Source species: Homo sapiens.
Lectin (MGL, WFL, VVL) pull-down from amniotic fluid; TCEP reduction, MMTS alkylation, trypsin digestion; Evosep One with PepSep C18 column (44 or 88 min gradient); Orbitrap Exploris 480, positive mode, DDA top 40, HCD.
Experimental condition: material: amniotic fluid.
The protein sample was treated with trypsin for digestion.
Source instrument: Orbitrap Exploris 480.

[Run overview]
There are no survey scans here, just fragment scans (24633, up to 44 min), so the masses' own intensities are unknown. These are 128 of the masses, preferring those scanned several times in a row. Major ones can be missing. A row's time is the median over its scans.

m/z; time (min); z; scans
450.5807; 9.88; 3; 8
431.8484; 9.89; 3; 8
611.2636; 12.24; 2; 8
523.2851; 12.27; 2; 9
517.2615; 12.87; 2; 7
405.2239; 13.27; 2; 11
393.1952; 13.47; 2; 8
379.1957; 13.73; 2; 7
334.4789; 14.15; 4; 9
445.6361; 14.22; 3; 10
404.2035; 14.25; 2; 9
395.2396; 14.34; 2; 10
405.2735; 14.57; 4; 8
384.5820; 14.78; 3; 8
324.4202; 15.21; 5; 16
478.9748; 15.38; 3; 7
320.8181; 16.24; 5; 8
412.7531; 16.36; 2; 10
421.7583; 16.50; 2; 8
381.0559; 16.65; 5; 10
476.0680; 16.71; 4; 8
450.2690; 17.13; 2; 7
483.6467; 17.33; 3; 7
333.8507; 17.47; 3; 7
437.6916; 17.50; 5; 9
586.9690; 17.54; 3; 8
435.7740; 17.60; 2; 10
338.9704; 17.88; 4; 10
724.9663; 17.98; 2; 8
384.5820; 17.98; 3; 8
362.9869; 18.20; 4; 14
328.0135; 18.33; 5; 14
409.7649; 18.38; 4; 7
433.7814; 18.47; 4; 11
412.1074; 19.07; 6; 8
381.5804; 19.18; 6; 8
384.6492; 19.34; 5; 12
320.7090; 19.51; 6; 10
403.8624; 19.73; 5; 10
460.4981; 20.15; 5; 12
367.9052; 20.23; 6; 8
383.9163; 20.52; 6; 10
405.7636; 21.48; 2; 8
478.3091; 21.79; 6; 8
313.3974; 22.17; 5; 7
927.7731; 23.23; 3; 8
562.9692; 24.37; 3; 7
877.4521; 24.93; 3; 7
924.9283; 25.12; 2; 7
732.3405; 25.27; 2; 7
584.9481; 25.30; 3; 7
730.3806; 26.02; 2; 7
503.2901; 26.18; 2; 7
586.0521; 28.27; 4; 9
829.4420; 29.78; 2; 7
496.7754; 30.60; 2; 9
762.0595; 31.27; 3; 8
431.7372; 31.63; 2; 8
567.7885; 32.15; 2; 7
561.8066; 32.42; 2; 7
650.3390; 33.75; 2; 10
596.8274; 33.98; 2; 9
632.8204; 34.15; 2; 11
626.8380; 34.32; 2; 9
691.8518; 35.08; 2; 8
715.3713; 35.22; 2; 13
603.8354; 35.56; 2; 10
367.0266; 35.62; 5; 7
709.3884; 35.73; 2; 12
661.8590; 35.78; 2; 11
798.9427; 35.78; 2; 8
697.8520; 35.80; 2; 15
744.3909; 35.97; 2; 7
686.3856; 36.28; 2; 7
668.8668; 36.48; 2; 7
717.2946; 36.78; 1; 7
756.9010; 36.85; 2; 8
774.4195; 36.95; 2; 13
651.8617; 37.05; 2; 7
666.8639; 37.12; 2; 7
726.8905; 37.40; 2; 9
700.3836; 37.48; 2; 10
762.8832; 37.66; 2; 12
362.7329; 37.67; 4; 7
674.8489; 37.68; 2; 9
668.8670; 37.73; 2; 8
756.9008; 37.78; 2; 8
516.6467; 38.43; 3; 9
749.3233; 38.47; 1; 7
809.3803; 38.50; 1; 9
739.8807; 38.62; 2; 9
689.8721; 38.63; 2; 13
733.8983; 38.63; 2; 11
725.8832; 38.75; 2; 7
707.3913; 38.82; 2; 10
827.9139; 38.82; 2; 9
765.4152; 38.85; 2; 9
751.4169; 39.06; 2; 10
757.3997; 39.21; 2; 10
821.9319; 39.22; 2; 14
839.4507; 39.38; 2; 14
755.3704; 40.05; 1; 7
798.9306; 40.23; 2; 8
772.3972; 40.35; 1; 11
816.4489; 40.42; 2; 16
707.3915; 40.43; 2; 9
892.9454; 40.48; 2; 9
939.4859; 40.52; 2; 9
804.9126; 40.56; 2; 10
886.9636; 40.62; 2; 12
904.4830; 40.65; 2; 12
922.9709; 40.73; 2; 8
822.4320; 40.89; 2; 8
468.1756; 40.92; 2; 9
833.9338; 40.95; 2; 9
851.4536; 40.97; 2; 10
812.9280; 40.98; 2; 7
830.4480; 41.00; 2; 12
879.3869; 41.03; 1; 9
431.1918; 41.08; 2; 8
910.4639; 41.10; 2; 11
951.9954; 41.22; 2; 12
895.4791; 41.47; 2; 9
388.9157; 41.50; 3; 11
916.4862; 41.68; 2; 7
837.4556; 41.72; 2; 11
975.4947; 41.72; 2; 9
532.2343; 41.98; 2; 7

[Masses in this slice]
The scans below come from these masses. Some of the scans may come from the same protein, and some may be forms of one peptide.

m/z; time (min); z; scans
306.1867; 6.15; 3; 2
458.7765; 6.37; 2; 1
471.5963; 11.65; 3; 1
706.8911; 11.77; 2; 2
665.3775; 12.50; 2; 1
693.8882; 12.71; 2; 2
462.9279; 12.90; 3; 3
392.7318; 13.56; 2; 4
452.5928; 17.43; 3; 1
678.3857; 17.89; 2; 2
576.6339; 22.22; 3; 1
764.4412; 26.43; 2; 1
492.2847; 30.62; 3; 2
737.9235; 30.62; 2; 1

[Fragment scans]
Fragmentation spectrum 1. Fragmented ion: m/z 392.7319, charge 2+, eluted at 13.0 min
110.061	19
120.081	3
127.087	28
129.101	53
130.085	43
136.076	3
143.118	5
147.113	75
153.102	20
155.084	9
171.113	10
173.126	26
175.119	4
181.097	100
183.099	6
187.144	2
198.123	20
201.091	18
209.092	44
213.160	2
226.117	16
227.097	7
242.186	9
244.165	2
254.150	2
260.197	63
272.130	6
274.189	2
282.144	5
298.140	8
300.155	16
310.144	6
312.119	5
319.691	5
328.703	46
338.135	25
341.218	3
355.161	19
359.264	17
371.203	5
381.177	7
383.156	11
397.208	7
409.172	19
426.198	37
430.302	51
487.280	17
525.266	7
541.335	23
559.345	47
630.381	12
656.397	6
Candidates, best first:
  (+26)-QAEAVLK	0.90
Protein: Apolipoprotein B-100 (APOB, P04114)
Identified fragments: a(1) = 127.087, y(1)-H2O = 129.101, y(1)-NH3 = 130.085, int(AV-CO) = 143.118, y(1) = 147.113, int(AV) = 171.113, a(2) = 198.123, b(2)-NH3 = 209.092, int(VL) = 213.160, b(2) = 226.117, y(2)-H2O = 242.186, y(2) = 260.197, int(EAV-H2O) = 282.144, int(EAV) = 300.155, b(3)-NH3 = 338.135, b(3) = 355.161, y(3) = 359.264, b(4)-NH3 = 409.172, b(4) = 426.198, y(4) = 430.302, b(5) = 525.266, y(5)-H2O = 541.335, y(5) = 559.345, y(6) = 630.381

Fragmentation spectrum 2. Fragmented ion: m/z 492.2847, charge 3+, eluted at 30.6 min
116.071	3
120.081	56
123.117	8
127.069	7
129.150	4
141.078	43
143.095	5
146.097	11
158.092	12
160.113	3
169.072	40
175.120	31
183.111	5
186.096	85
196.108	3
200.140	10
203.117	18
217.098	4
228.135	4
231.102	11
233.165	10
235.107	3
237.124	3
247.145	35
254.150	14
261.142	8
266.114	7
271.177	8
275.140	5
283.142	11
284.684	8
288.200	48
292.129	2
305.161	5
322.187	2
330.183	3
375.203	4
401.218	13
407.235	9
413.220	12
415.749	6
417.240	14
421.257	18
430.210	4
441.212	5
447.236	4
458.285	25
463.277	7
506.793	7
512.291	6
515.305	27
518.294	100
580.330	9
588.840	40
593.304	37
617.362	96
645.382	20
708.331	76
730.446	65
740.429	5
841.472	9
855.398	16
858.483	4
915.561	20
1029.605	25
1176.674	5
Candidates, best first:
  ANLFNK(cam)LVTELR	0.90
Protein: Apolipoprotein B-100 (APOB, P04114)
Identified fragments: F immonium = 120.081, a(2) = 158.092, y(1) = 175.120, int(NL-CO) = 200.140, int(NL) = 228.135, a(3) = 271.177, y(2) = 288.200, int(NLF) = 375.203, int(FNK(cam)) = 447.236, y(7)++ = 458.285, y(8)-NH3++ = 506.793, y(8)++ = 515.305, y(4) = 518.294, y(9)-NH3++ = 580.330, y(9)++ = 588.840, y(5) = 617.362, y(10)++ = 645.382, y(6) = 730.446, b(7) = 858.483, y(7) = 915.561, y(8) = 1029.605, y(9) = 1176.674

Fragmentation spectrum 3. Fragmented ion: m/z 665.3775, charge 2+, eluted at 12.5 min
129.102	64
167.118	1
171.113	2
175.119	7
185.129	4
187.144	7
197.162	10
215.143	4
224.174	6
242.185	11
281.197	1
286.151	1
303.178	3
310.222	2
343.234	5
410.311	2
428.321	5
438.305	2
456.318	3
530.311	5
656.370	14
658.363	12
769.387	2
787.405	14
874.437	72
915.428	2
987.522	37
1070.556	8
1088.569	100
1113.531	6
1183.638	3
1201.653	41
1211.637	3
Candidates, best first:
  KLTISEQNIQR	0.99
Protein: Apolipoprotein B-100 (APOB, P04114)
Identified fragments: y(1) = 175.119, b(2)-H2O = 224.174, b(2) = 242.185, y(2)-NH3 = 286.151, y(2) = 303.178, b(3) = 343.234, a(4) = 428.321, b(4)-H2O = 438.305, b(4) = 456.318, prec-H2O++ = 656.370, y(5) = 658.363, y(6) = 787.405, y(7) = 874.437, y(8) = 987.522, y(9)-H2O = 1070.556, y(9) = 1088.569, y(10)-H2O = 1183.638, y(10) = 1201.653

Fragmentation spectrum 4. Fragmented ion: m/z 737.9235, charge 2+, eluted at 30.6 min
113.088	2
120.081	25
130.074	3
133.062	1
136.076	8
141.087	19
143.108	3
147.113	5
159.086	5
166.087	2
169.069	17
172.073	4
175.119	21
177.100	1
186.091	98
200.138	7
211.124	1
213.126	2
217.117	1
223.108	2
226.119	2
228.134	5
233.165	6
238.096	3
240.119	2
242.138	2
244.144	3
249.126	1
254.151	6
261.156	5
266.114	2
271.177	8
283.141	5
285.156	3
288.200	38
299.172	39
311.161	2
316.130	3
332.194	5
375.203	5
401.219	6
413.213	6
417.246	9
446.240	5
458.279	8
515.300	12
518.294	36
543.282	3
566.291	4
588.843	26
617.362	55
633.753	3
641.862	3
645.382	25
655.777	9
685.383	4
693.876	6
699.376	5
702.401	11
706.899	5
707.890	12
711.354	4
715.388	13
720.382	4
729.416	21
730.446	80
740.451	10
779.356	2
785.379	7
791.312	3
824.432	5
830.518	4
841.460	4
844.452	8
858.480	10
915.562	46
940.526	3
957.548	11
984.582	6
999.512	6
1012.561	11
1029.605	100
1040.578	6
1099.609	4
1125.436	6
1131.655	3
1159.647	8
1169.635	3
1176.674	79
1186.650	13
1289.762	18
The same neutral mass as scan 2, at another charge and at about the same time. Shared peaks include that scan's y(4), y(5), y(6), y(7), y(8), y(9), y(9)++ and y(10)++.
Candidates, best first:
  ANLFNK(cam)LVTELR	0.90
Protein: Apolipoprotein B-100 (APOB, P04114)
Identified fragments: F immonium = 120.081, y(1) = 175.119, int(NL-CO) = 200.138, int(NL) = 228.134, a(3) = 271.177, y(2) = 288.200, b(3) = 299.172, int(NLF) = 375.203, y(3) = 417.246, b(4) = 446.240, y(4) = 518.294, y(9)++ = 588.843, y(5) = 617.362, b(11)-H2O++ = 641.862, y(10)++ = 645.382, y(11)++ = 702.401, prec-NH3++ = 729.416, y(6) = 730.446, b(7)-NH3 = 841.460, b(7) = 858.480, y(7) = 915.562, b(8)-NH3 = 940.526, b(8) = 957.548, y(8) = 1029.605, y(9)-NH3 = 1159.647, b(10)-H2O = 1169.635, y(9) = 1176.674, y(10) = 1289.762

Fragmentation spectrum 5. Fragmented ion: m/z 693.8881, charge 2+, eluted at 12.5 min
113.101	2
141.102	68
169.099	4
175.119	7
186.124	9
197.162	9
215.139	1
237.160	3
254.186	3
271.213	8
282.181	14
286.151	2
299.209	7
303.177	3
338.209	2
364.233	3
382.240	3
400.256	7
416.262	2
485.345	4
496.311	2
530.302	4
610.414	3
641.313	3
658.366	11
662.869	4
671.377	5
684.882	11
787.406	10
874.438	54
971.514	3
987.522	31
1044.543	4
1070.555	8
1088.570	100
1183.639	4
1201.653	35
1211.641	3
Compared with scan 3, this peptide measures about 57.02 Da heavier. Shared peaks include that scan's y(1), y(2), y(5), y(6), y(7), y(8), y(9) and y(10). Moved by the same mass: scan 3's b(2) to 299.209, b(3) to 400.256.
Candidates, best first:
  (cam)-KLTISEQNIQR	0.50
  K(cam)LTISEQNIQR	0.40
Localization is not certain.
Protein: Apolipoprotein B-100 (APOB, P04114)
Identified fragments under the best match: y(1) = 175.119, b(1) = 186.124, int(LT) = 215.139, a(2) = 271.213, b(2)-NH3 = 282.181, y(2)-NH3 = 286.151, b(2) = 299.209, y(2) = 303.177, b(3) = 400.256, y(3) = 416.262, b(4)-NH3 = 496.311, y(4) = 530.302, y(5) = 658.366, prec-H2O++ = 684.882, y(6) = 787.406, y(7) = 874.438, b(8) = 971.514, y(8) = 987.522, y(9)-H2O = 1070.555, y(9) = 1088.570, y(10)-H2O = 1183.639, y(10) = 1201.653

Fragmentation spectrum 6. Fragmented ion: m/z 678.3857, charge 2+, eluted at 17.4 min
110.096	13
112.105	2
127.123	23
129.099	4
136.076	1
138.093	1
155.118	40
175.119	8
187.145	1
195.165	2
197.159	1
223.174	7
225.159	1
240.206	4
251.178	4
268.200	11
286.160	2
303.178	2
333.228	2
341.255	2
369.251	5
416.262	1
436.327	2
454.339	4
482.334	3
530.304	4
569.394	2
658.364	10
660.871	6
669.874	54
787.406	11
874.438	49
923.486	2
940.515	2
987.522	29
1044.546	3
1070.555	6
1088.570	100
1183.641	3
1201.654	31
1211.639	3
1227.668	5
Against scan 3, this peptide measures about 26.02 Da heavier. Shared peaks include that scan's y(1), y(2), y(5), y(6), y(7), y(8), y(9) and y(10). Moved by the same mass: scan 3's b(2) to 268.200, b(3) to 369.251, b(4) to 482.334.
Candidates, best first:
  (+26)-KLTISEQNIQR	0.90
Protein: Apolipoprotein B-100 (APOB, P04114)
Identified fragments: a(1) = 127.123, b(1) = 155.118, y(1) = 175.119, a(2) = 240.206, b(2)-NH3 = 251.178, b(2) = 268.200, y(2) = 303.178, a(3) = 341.255, b(3) = 369.251, y(3) = 416.262, a(4) = 454.339, b(4) = 482.334, y(4) = 530.304, y(5) = 658.364, prec-NH3++ = 669.874, y(6) = 787.406, y(7) = 874.438, b(8)-NH3 = 923.486, b(8) = 940.515, y(8) = 987.522, y(9)-H2O = 1070.555, y(9) = 1088.570, y(10)-H2O = 1183.641, y(10) = 1201.654

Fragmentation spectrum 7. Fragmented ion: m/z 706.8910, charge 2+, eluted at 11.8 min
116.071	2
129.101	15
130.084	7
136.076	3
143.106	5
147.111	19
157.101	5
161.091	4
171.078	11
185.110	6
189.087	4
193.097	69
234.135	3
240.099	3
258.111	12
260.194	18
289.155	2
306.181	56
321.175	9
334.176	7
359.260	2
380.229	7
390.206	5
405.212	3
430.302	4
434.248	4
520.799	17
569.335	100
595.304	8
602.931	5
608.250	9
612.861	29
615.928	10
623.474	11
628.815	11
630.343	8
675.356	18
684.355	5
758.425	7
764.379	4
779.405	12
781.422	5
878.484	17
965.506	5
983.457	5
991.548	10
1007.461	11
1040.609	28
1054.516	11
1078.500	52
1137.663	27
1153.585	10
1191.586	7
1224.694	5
Against scan 1, this peptide measures about 628.32 Da heavier. The peaks in common include that scan's y(1), y(2) and y(4). Shifted by that mass: scan 1's b(4) to 1054.516 (b(10) here), b(5) to 1153.585 (b(11) here).
Candidates, best first:
  STSPPK(cam)QAEAVLK	0.60
  STSPPKQAE(cam)AVLK	0.15
  none of these	0.25
Localization is not certain.
Protein: Apolipoprotein B-100 (APOB, P04114), if the peptide is right
Identified fragments under the best match: y(1)-H2O = 129.101, y(1)-NH3 = 130.084, y(1) = 147.111, a(2) = 161.091, b(2)-H2O = 171.078, b(2) = 189.087, b(3)-H2O = 258.111, y(2) = 260.194, int(PPK(cam)) = 380.229, y(4) = 430.302, y(10)++ = 569.335, y(9) = 1040.609, b(10) = 1054.516, y(10) = 1137.663, b(11) = 1153.585, y(11) = 1224.694

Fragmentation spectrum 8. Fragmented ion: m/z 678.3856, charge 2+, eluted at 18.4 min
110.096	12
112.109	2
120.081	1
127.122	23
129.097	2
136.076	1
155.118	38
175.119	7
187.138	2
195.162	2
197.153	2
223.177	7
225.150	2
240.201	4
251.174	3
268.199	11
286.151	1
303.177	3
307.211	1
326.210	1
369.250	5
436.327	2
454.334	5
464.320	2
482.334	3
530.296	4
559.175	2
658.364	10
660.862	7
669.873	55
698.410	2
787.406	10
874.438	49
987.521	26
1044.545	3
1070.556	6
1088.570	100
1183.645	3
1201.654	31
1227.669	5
Same precursor as scan 6. The peaks in common include scan 6's y(1), y(2), y(5), y(6), y(7), y(8), y(9) and y(10).
Candidates, best first:
  (+26)-KLTISEQNIQR	0.90
Protein: Apolipoprotein B-100 (APOB, P04114)
Identified fragments: a(1) = 127.122, b(1) = 155.118, y(1) = 175.119, b(2)-NH3 = 251.174, b(2) = 268.199, y(2)-NH3 = 286.151, y(2) = 303.177, b(3) = 369.250, b(4)-H2O = 464.320, b(4) = 482.334, y(5) = 658.364, prec-NH3++ = 669.873, b(6) = 698.410, y(6) = 787.406, y(7) = 874.438, y(8) = 987.521, y(9)-H2O = 1070.556, y(9) = 1088.570, y(10)-H2O = 1183.645, y(10) = 1201.654

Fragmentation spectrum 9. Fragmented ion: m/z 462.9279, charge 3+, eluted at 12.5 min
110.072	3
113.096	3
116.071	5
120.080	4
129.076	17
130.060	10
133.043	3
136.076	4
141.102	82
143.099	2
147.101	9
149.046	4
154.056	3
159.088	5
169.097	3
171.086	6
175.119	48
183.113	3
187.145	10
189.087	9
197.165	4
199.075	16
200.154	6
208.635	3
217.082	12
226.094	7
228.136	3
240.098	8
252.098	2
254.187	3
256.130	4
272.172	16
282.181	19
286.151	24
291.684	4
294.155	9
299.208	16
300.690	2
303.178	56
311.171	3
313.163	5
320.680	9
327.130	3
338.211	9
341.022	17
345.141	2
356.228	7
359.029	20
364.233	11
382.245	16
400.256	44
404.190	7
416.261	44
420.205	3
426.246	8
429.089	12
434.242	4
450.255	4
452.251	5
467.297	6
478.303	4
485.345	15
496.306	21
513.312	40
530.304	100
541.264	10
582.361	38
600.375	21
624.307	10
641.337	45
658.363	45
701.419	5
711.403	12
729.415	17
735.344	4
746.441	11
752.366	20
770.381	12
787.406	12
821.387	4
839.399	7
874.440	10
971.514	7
Relative to scan 3, the neutral mass is about 57.02 Da heavier. Recurring here: that scan's y(1), y(2), y(5), y(6) and y(7). Shifted by that mass: scan 3's b(2) to 299.208, b(3) to 400.256.
Candidates, best first:
  (cam)-KLTISEQNIQR	0.55
  K(cam)LTISEQNIQR	0.20
  none of these	0.25
Localization is not certain.
Protein: Apolipoprotein B-100 (APOB, P04114), if the peptide is right
Identified fragments under the best match: b(2)-H2O++ = 141.102, y(1) = 175.119, int(SE-CO) = 189.087, y(3)++ = 208.635, int(SE) = 217.082, int(NI) = 228.136, b(2)-NH3 = 282.181, y(2)-NH3 = 286.151, b(5)-H2O++ = 291.684, b(2) = 299.208, b(5)++ = 300.690, y(2) = 303.178, int(SEQ-H2O) = 327.130, int(SEQ) = 345.141, b(3)-H2O = 382.245, b(3) = 400.256, y(3) = 416.261, y(4) = 530.304, b(5)-H2O = 582.361, b(5) = 600.375, y(5)-NH3 = 641.337, y(5) = 658.363, a(6) = 701.419, b(6)-H2O = 711.403, b(6) = 729.415, y(6)-NH3 = 770.381, y(6) = 787.406, y(7) = 874.440, b(8) = 971.514

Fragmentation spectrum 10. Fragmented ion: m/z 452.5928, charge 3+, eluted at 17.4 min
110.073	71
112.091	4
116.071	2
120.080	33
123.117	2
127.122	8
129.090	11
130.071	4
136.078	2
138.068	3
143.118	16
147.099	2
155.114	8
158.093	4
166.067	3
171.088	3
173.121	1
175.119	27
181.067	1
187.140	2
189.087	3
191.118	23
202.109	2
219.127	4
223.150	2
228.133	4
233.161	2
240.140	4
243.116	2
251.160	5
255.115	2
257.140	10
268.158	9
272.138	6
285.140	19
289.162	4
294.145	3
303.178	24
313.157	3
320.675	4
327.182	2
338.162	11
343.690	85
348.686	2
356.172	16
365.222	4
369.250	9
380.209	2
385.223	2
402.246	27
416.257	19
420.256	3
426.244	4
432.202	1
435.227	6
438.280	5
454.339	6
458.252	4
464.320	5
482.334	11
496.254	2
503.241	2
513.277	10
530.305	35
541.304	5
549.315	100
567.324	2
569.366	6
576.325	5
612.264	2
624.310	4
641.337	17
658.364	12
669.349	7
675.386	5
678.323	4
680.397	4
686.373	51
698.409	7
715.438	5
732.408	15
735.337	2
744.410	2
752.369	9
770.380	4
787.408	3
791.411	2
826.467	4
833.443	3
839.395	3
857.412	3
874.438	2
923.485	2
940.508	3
Same neutral mass as scan 8, in a different charge state. Shared peaks include scan 8's b(3), b(4), b(6), y(1), y(2), y(5), y(6) and y(7).
Candidates, best first:
  (+26)-KLTISEQNIQR	0.85
  none of these	0.15
Protein: Apolipoprotein B-100 (APOB, P04114)
Identified fragments: a(1) = 127.122, y(1)-NH3 = 158.093, y(1) = 175.119, y(4)-NH3++ = 257.140, y(2) = 303.178, b(3) = 369.250, y(3) = 416.257, a(4) = 454.339, b(4)-H2O = 464.320, b(4) = 482.334, y(4)-NH3 = 513.277, y(4) = 530.305, b(5) = 569.366, y(5)-NH3 = 641.337, y(5) = 658.364, b(6)-H2O = 680.397, b(6) = 698.409, y(6)-NH3 = 770.380, y(6) = 787.408, b(7) = 826.467, y(7)-NH3 = 857.412, y(7) = 874.438, b(8)-NH3 = 923.485, b(8) = 940.508

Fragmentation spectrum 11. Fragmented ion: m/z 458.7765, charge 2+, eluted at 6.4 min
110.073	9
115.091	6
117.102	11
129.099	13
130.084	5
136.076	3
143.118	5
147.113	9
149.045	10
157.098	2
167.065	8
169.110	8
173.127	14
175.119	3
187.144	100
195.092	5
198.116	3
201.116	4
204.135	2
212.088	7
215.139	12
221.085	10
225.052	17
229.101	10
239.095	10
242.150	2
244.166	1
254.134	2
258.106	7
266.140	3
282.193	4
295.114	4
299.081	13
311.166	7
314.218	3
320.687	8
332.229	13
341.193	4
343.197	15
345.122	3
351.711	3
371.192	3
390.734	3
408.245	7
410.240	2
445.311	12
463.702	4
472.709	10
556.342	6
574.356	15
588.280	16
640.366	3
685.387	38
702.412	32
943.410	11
Candidates, best first:
  TLQELK(cam)K	0.75
  none of these	0.25
Protein: Apolipoprotein B-100 (APOB, P04114), if the peptide is right
Identified fragments: y(1)-NH3 = 130.084, y(1) = 147.113, a(2) = 187.144, b(2) = 215.139, int(LQ) = 242.150, y(2)-H2O = 314.218, y(2) = 332.229, b(3) = 343.197, y(5)++ = 351.711, int(LQE) = 371.192, y(3) = 445.311, y(4)-H2O = 556.342, y(4) = 574.356, y(5)-NH3 = 685.387, y(5) = 702.412

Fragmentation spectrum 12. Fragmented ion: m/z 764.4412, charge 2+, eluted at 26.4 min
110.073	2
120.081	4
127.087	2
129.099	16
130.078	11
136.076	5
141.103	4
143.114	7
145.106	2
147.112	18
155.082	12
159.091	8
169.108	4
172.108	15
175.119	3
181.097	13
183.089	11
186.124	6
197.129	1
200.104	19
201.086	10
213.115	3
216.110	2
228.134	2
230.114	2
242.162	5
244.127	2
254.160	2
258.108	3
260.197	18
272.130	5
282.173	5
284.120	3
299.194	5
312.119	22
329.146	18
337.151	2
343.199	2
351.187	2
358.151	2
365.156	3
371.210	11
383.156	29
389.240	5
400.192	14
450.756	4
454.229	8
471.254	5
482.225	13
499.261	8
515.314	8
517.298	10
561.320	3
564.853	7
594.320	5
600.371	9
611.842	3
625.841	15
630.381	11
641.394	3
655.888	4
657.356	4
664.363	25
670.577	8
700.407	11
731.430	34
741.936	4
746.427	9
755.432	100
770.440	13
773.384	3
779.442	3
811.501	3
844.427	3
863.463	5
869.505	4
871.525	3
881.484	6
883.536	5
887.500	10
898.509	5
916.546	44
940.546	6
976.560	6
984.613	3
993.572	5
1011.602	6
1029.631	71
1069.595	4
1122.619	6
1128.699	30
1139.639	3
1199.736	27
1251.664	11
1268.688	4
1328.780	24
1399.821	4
Relative to scan 1, the neutral mass is about 743.42 Da heavier. The peaks in common include that scan's y(1) and y(2). Moved by the same mass: that scan's b(5) to 1268.688 (b(11) here).
Candidates, best first:
  QAEAVLK(cam)TLQELK	0.90
Protein: Apolipoprotein B-100 (APOB, P04114)
Identified fragments: y(1) = 147.112, a(2) = 172.108, b(2) = 200.104, int(AE) = 201.086, int(QE-CO) = 230.114, int(QE) = 258.108, y(2) = 260.197, b(3)-NH3 = 312.119, b(3) = 329.146, int(TLQ) = 343.199, b(4)-NH3 = 383.156, y(3) = 389.240, b(5)-NH3 = 482.225, y(8)++ = 515.314, y(4) = 517.298, b(10)-H2O++ = 561.320, y(9)++ = 564.853, b(6)-H2O = 594.320, y(10)++ = 600.371, b(11)-H2O++ = 625.841, y(5) = 630.381, y(11)-H2O++ = 655.888, y(12)++ = 700.407, y(6) = 731.430, prec-H2O++ = 755.432, b(7)-H2O = 779.442, y(7) = 916.546, b(9)-H2O = 993.572, y(8) = 1029.631, b(10)-NH3 = 1122.619, y(9) = 1128.699, b(10) = 1139.639, y(10) = 1199.736, b(11)-NH3 = 1251.664, b(11) = 1268.688, y(11) = 1328.780, y(12) = 1399.821

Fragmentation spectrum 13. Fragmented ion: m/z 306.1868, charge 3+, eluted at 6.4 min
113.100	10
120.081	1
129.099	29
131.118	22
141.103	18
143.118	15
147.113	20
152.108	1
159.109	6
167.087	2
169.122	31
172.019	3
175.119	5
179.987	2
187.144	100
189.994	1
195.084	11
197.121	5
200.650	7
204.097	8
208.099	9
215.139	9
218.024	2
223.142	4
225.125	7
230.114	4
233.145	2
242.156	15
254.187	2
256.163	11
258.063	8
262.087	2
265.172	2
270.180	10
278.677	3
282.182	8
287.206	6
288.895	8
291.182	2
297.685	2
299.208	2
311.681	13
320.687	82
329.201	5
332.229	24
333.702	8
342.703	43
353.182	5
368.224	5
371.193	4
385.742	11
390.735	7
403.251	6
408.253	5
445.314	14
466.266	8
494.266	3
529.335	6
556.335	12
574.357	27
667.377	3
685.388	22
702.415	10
Candidates, best first:
  TLQELK(cam)K	0.90
Protein: Apolipoprotein B-100 (APOB, P04114)
Identified fragments: y(1) = 147.113, a(2) = 187.144, b(2) = 215.139, y(4)-H2O++ = 278.677, y(2) = 332.229, y(5)-H2O++ = 342.703, int(LQE-H2O) = 353.182, int(LQE) = 371.193, y(6)++ = 408.253, y(3) = 445.314, y(4) = 574.357, y(5)-NH3 = 685.388, y(5) = 702.415

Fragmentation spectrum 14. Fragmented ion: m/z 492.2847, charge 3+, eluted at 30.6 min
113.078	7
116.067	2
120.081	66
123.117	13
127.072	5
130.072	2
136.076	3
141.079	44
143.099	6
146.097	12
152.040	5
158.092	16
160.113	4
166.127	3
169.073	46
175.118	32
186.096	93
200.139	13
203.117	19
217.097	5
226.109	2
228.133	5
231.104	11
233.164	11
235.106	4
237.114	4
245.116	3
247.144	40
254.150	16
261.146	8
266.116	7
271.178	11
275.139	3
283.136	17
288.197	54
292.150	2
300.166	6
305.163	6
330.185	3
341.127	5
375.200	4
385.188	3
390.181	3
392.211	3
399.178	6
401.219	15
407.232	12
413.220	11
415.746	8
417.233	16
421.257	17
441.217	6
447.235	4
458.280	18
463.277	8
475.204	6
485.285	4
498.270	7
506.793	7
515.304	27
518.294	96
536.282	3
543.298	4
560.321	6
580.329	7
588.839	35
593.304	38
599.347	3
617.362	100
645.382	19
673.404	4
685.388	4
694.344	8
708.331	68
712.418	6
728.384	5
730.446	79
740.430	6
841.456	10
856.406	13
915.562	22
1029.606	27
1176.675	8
Same precursor as scan 2 and at about the same time. Recurring here: that scan's y(6), y(7), y(7)++, y(8), y(8)++, y(9), y(9)++ and y(10)++.
Candidates, best first:
  ANLFNK(cam)LVTELR	0.90
Protein: Apolipoprotein B-100 (APOB, P04114)
Identified fragments: F immonium = 120.081, a(2) = 158.092, y(1) = 175.118, int(NL-CO) = 200.139, int(NL) = 228.133, a(3) = 271.178, int(NK(cam)) = 300.166, int(NLF) = 375.200, int(FNK(cam)) = 447.235, y(7)++ = 458.280, y(8)-NH3++ = 506.793, y(8)++ = 515.304, y(4) = 518.294, int(LFNK(cam)) = 560.321, y(9)-NH3++ = 580.329, y(9)++ = 588.839, y(5)-H2O = 599.347, y(5) = 617.362, y(10)++ = 645.382, y(6) = 730.446, b(7)-NH3 = 841.456, y(7) = 915.562, y(8) = 1029.606, y(9) = 1176.675

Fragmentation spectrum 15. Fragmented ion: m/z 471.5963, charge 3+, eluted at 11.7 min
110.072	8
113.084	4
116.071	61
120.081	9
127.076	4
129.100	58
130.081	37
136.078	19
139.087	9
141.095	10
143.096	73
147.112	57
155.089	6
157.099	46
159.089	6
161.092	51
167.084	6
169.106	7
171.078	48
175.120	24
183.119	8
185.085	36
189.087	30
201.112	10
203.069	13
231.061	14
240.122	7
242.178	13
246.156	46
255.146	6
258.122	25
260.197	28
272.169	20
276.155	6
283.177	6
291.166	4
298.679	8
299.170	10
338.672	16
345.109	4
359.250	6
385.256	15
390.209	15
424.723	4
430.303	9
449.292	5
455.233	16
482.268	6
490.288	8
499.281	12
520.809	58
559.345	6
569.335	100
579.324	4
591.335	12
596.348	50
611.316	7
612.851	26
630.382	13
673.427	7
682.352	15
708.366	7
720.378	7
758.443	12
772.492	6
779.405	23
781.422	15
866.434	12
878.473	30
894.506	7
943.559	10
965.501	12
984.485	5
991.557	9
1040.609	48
Relative to scan 1, the neutral mass is about 628.32 Da heavier. Shared peaks include scan 1's y(1), y(2), y(4), y(5) and y(6).
Candidates, best first:
  STSPPK(cam)QAEAVLK	0.90
Protein: Apolipoprotein B-100 (APOB, P04114)
Identified fragments: y(1) = 147.112, a(2) = 161.092, b(2)-H2O = 171.078, b(2) = 189.087, y(2) = 260.197, y(4) = 430.303, y(9)++ = 520.809, y(5) = 559.345, y(10)++ = 569.335, int(PPK(cam)QA) = 579.324, int(PK(cam)QAE) = 611.316, y(11)++ = 612.851, y(6) = 630.382, int(PK(cam)QAEA) = 682.352, int(PPK(cam)QAE) = 708.366, y(7) = 758.443, y(8) = 943.559, y(9) = 1040.609

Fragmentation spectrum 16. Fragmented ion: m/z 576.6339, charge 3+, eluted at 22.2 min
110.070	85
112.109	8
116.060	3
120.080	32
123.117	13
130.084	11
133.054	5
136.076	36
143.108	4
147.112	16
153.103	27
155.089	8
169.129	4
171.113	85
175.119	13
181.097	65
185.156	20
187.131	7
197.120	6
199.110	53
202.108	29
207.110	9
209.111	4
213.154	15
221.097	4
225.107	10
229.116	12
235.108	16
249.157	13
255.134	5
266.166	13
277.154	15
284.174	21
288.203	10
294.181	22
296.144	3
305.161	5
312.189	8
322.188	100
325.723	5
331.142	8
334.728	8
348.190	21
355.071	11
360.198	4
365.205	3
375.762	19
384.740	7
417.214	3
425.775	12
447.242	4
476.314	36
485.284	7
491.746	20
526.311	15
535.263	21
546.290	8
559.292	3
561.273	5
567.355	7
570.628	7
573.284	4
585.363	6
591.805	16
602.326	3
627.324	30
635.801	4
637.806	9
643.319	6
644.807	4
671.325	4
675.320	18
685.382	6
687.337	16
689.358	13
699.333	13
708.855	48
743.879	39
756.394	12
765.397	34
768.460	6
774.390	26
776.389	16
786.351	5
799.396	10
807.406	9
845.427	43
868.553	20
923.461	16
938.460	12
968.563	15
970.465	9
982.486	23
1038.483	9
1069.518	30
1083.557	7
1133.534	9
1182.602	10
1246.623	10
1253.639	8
Candidates, best first:
  (+26)-ATLYALSHAVNNYHK	0.80
  none of these	0.20
Protein: Apolipoprotein B-100 (APOB, P04114), if the peptide is right
Identified fragments: H immonium = 110.070, Y immonium = 136.076, y(1) = 147.112, a(2) = 171.113, b(2)-H2O = 181.097, b(2) = 199.110, int(YA) = 235.108, int(LY) = 277.154, y(2) = 284.174, b(3)-H2O = 294.181, b(3) = 312.189, int(LYA) = 348.190, y(8)++ = 491.746, y(9)++ = 535.263, b(5) = 546.290, y(4) = 561.273, prec-H2O+++ = 570.628, y(10)++ = 591.805, y(11)++ = 627.324, y(5) = 675.320, y(12)++ = 708.855, y(13)-H2O++ = 756.394, y(13)++ = 765.397, y(6) = 774.390, y(14)-NH3++ = 807.406, y(7) = 845.427, y(8) = 982.486, y(9) = 1069.518, y(10) = 1182.602, y(11) = 1253.639

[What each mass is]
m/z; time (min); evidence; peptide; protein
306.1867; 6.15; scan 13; TLQELK(cam)K; APOB
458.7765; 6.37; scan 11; TLQELK(cam)K (uncertain); APOB, if the peptide is right
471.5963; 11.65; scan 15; STSPPK(cam)QAEAVLK; APOB
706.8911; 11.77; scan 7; STSPPK(cam)QAEAVLK (uncertain); APOB, if the peptide is right
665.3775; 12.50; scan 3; KLTISEQNIQR; APOB
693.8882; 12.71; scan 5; (cam)-KLTISEQNIQR (site uncertain); APOB
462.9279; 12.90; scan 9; (cam)-KLTISEQNIQR (uncertain); APOB, if the peptide is right
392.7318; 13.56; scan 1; (+26)-QAEAVLK; APOB
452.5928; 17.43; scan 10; (+26)-KLTISEQNIQR; APOB
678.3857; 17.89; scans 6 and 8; (+26)-KLTISEQNIQR; APOB
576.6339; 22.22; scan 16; (+26)-ATLYALSHAVNNYHK (uncertain); APOB, if the peptide is right
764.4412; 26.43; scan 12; QAEAVLK(cam)TLQELK; APOB
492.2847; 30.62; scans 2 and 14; ANLFNK(cam)LVTELR; APOB
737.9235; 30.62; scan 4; ANLFNK(cam)LVTELR; APOB

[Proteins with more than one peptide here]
- Scans 1, 2, 3, 4, 5, 6, 8, 10, 12, 13, 14 and 15: 6 peptides of Apolipoprotein B-100 (APOB, P04114). These scans cover residues 315-356 of its 4563 residues. Scans 7, 9, 11 and 16 may belong here too.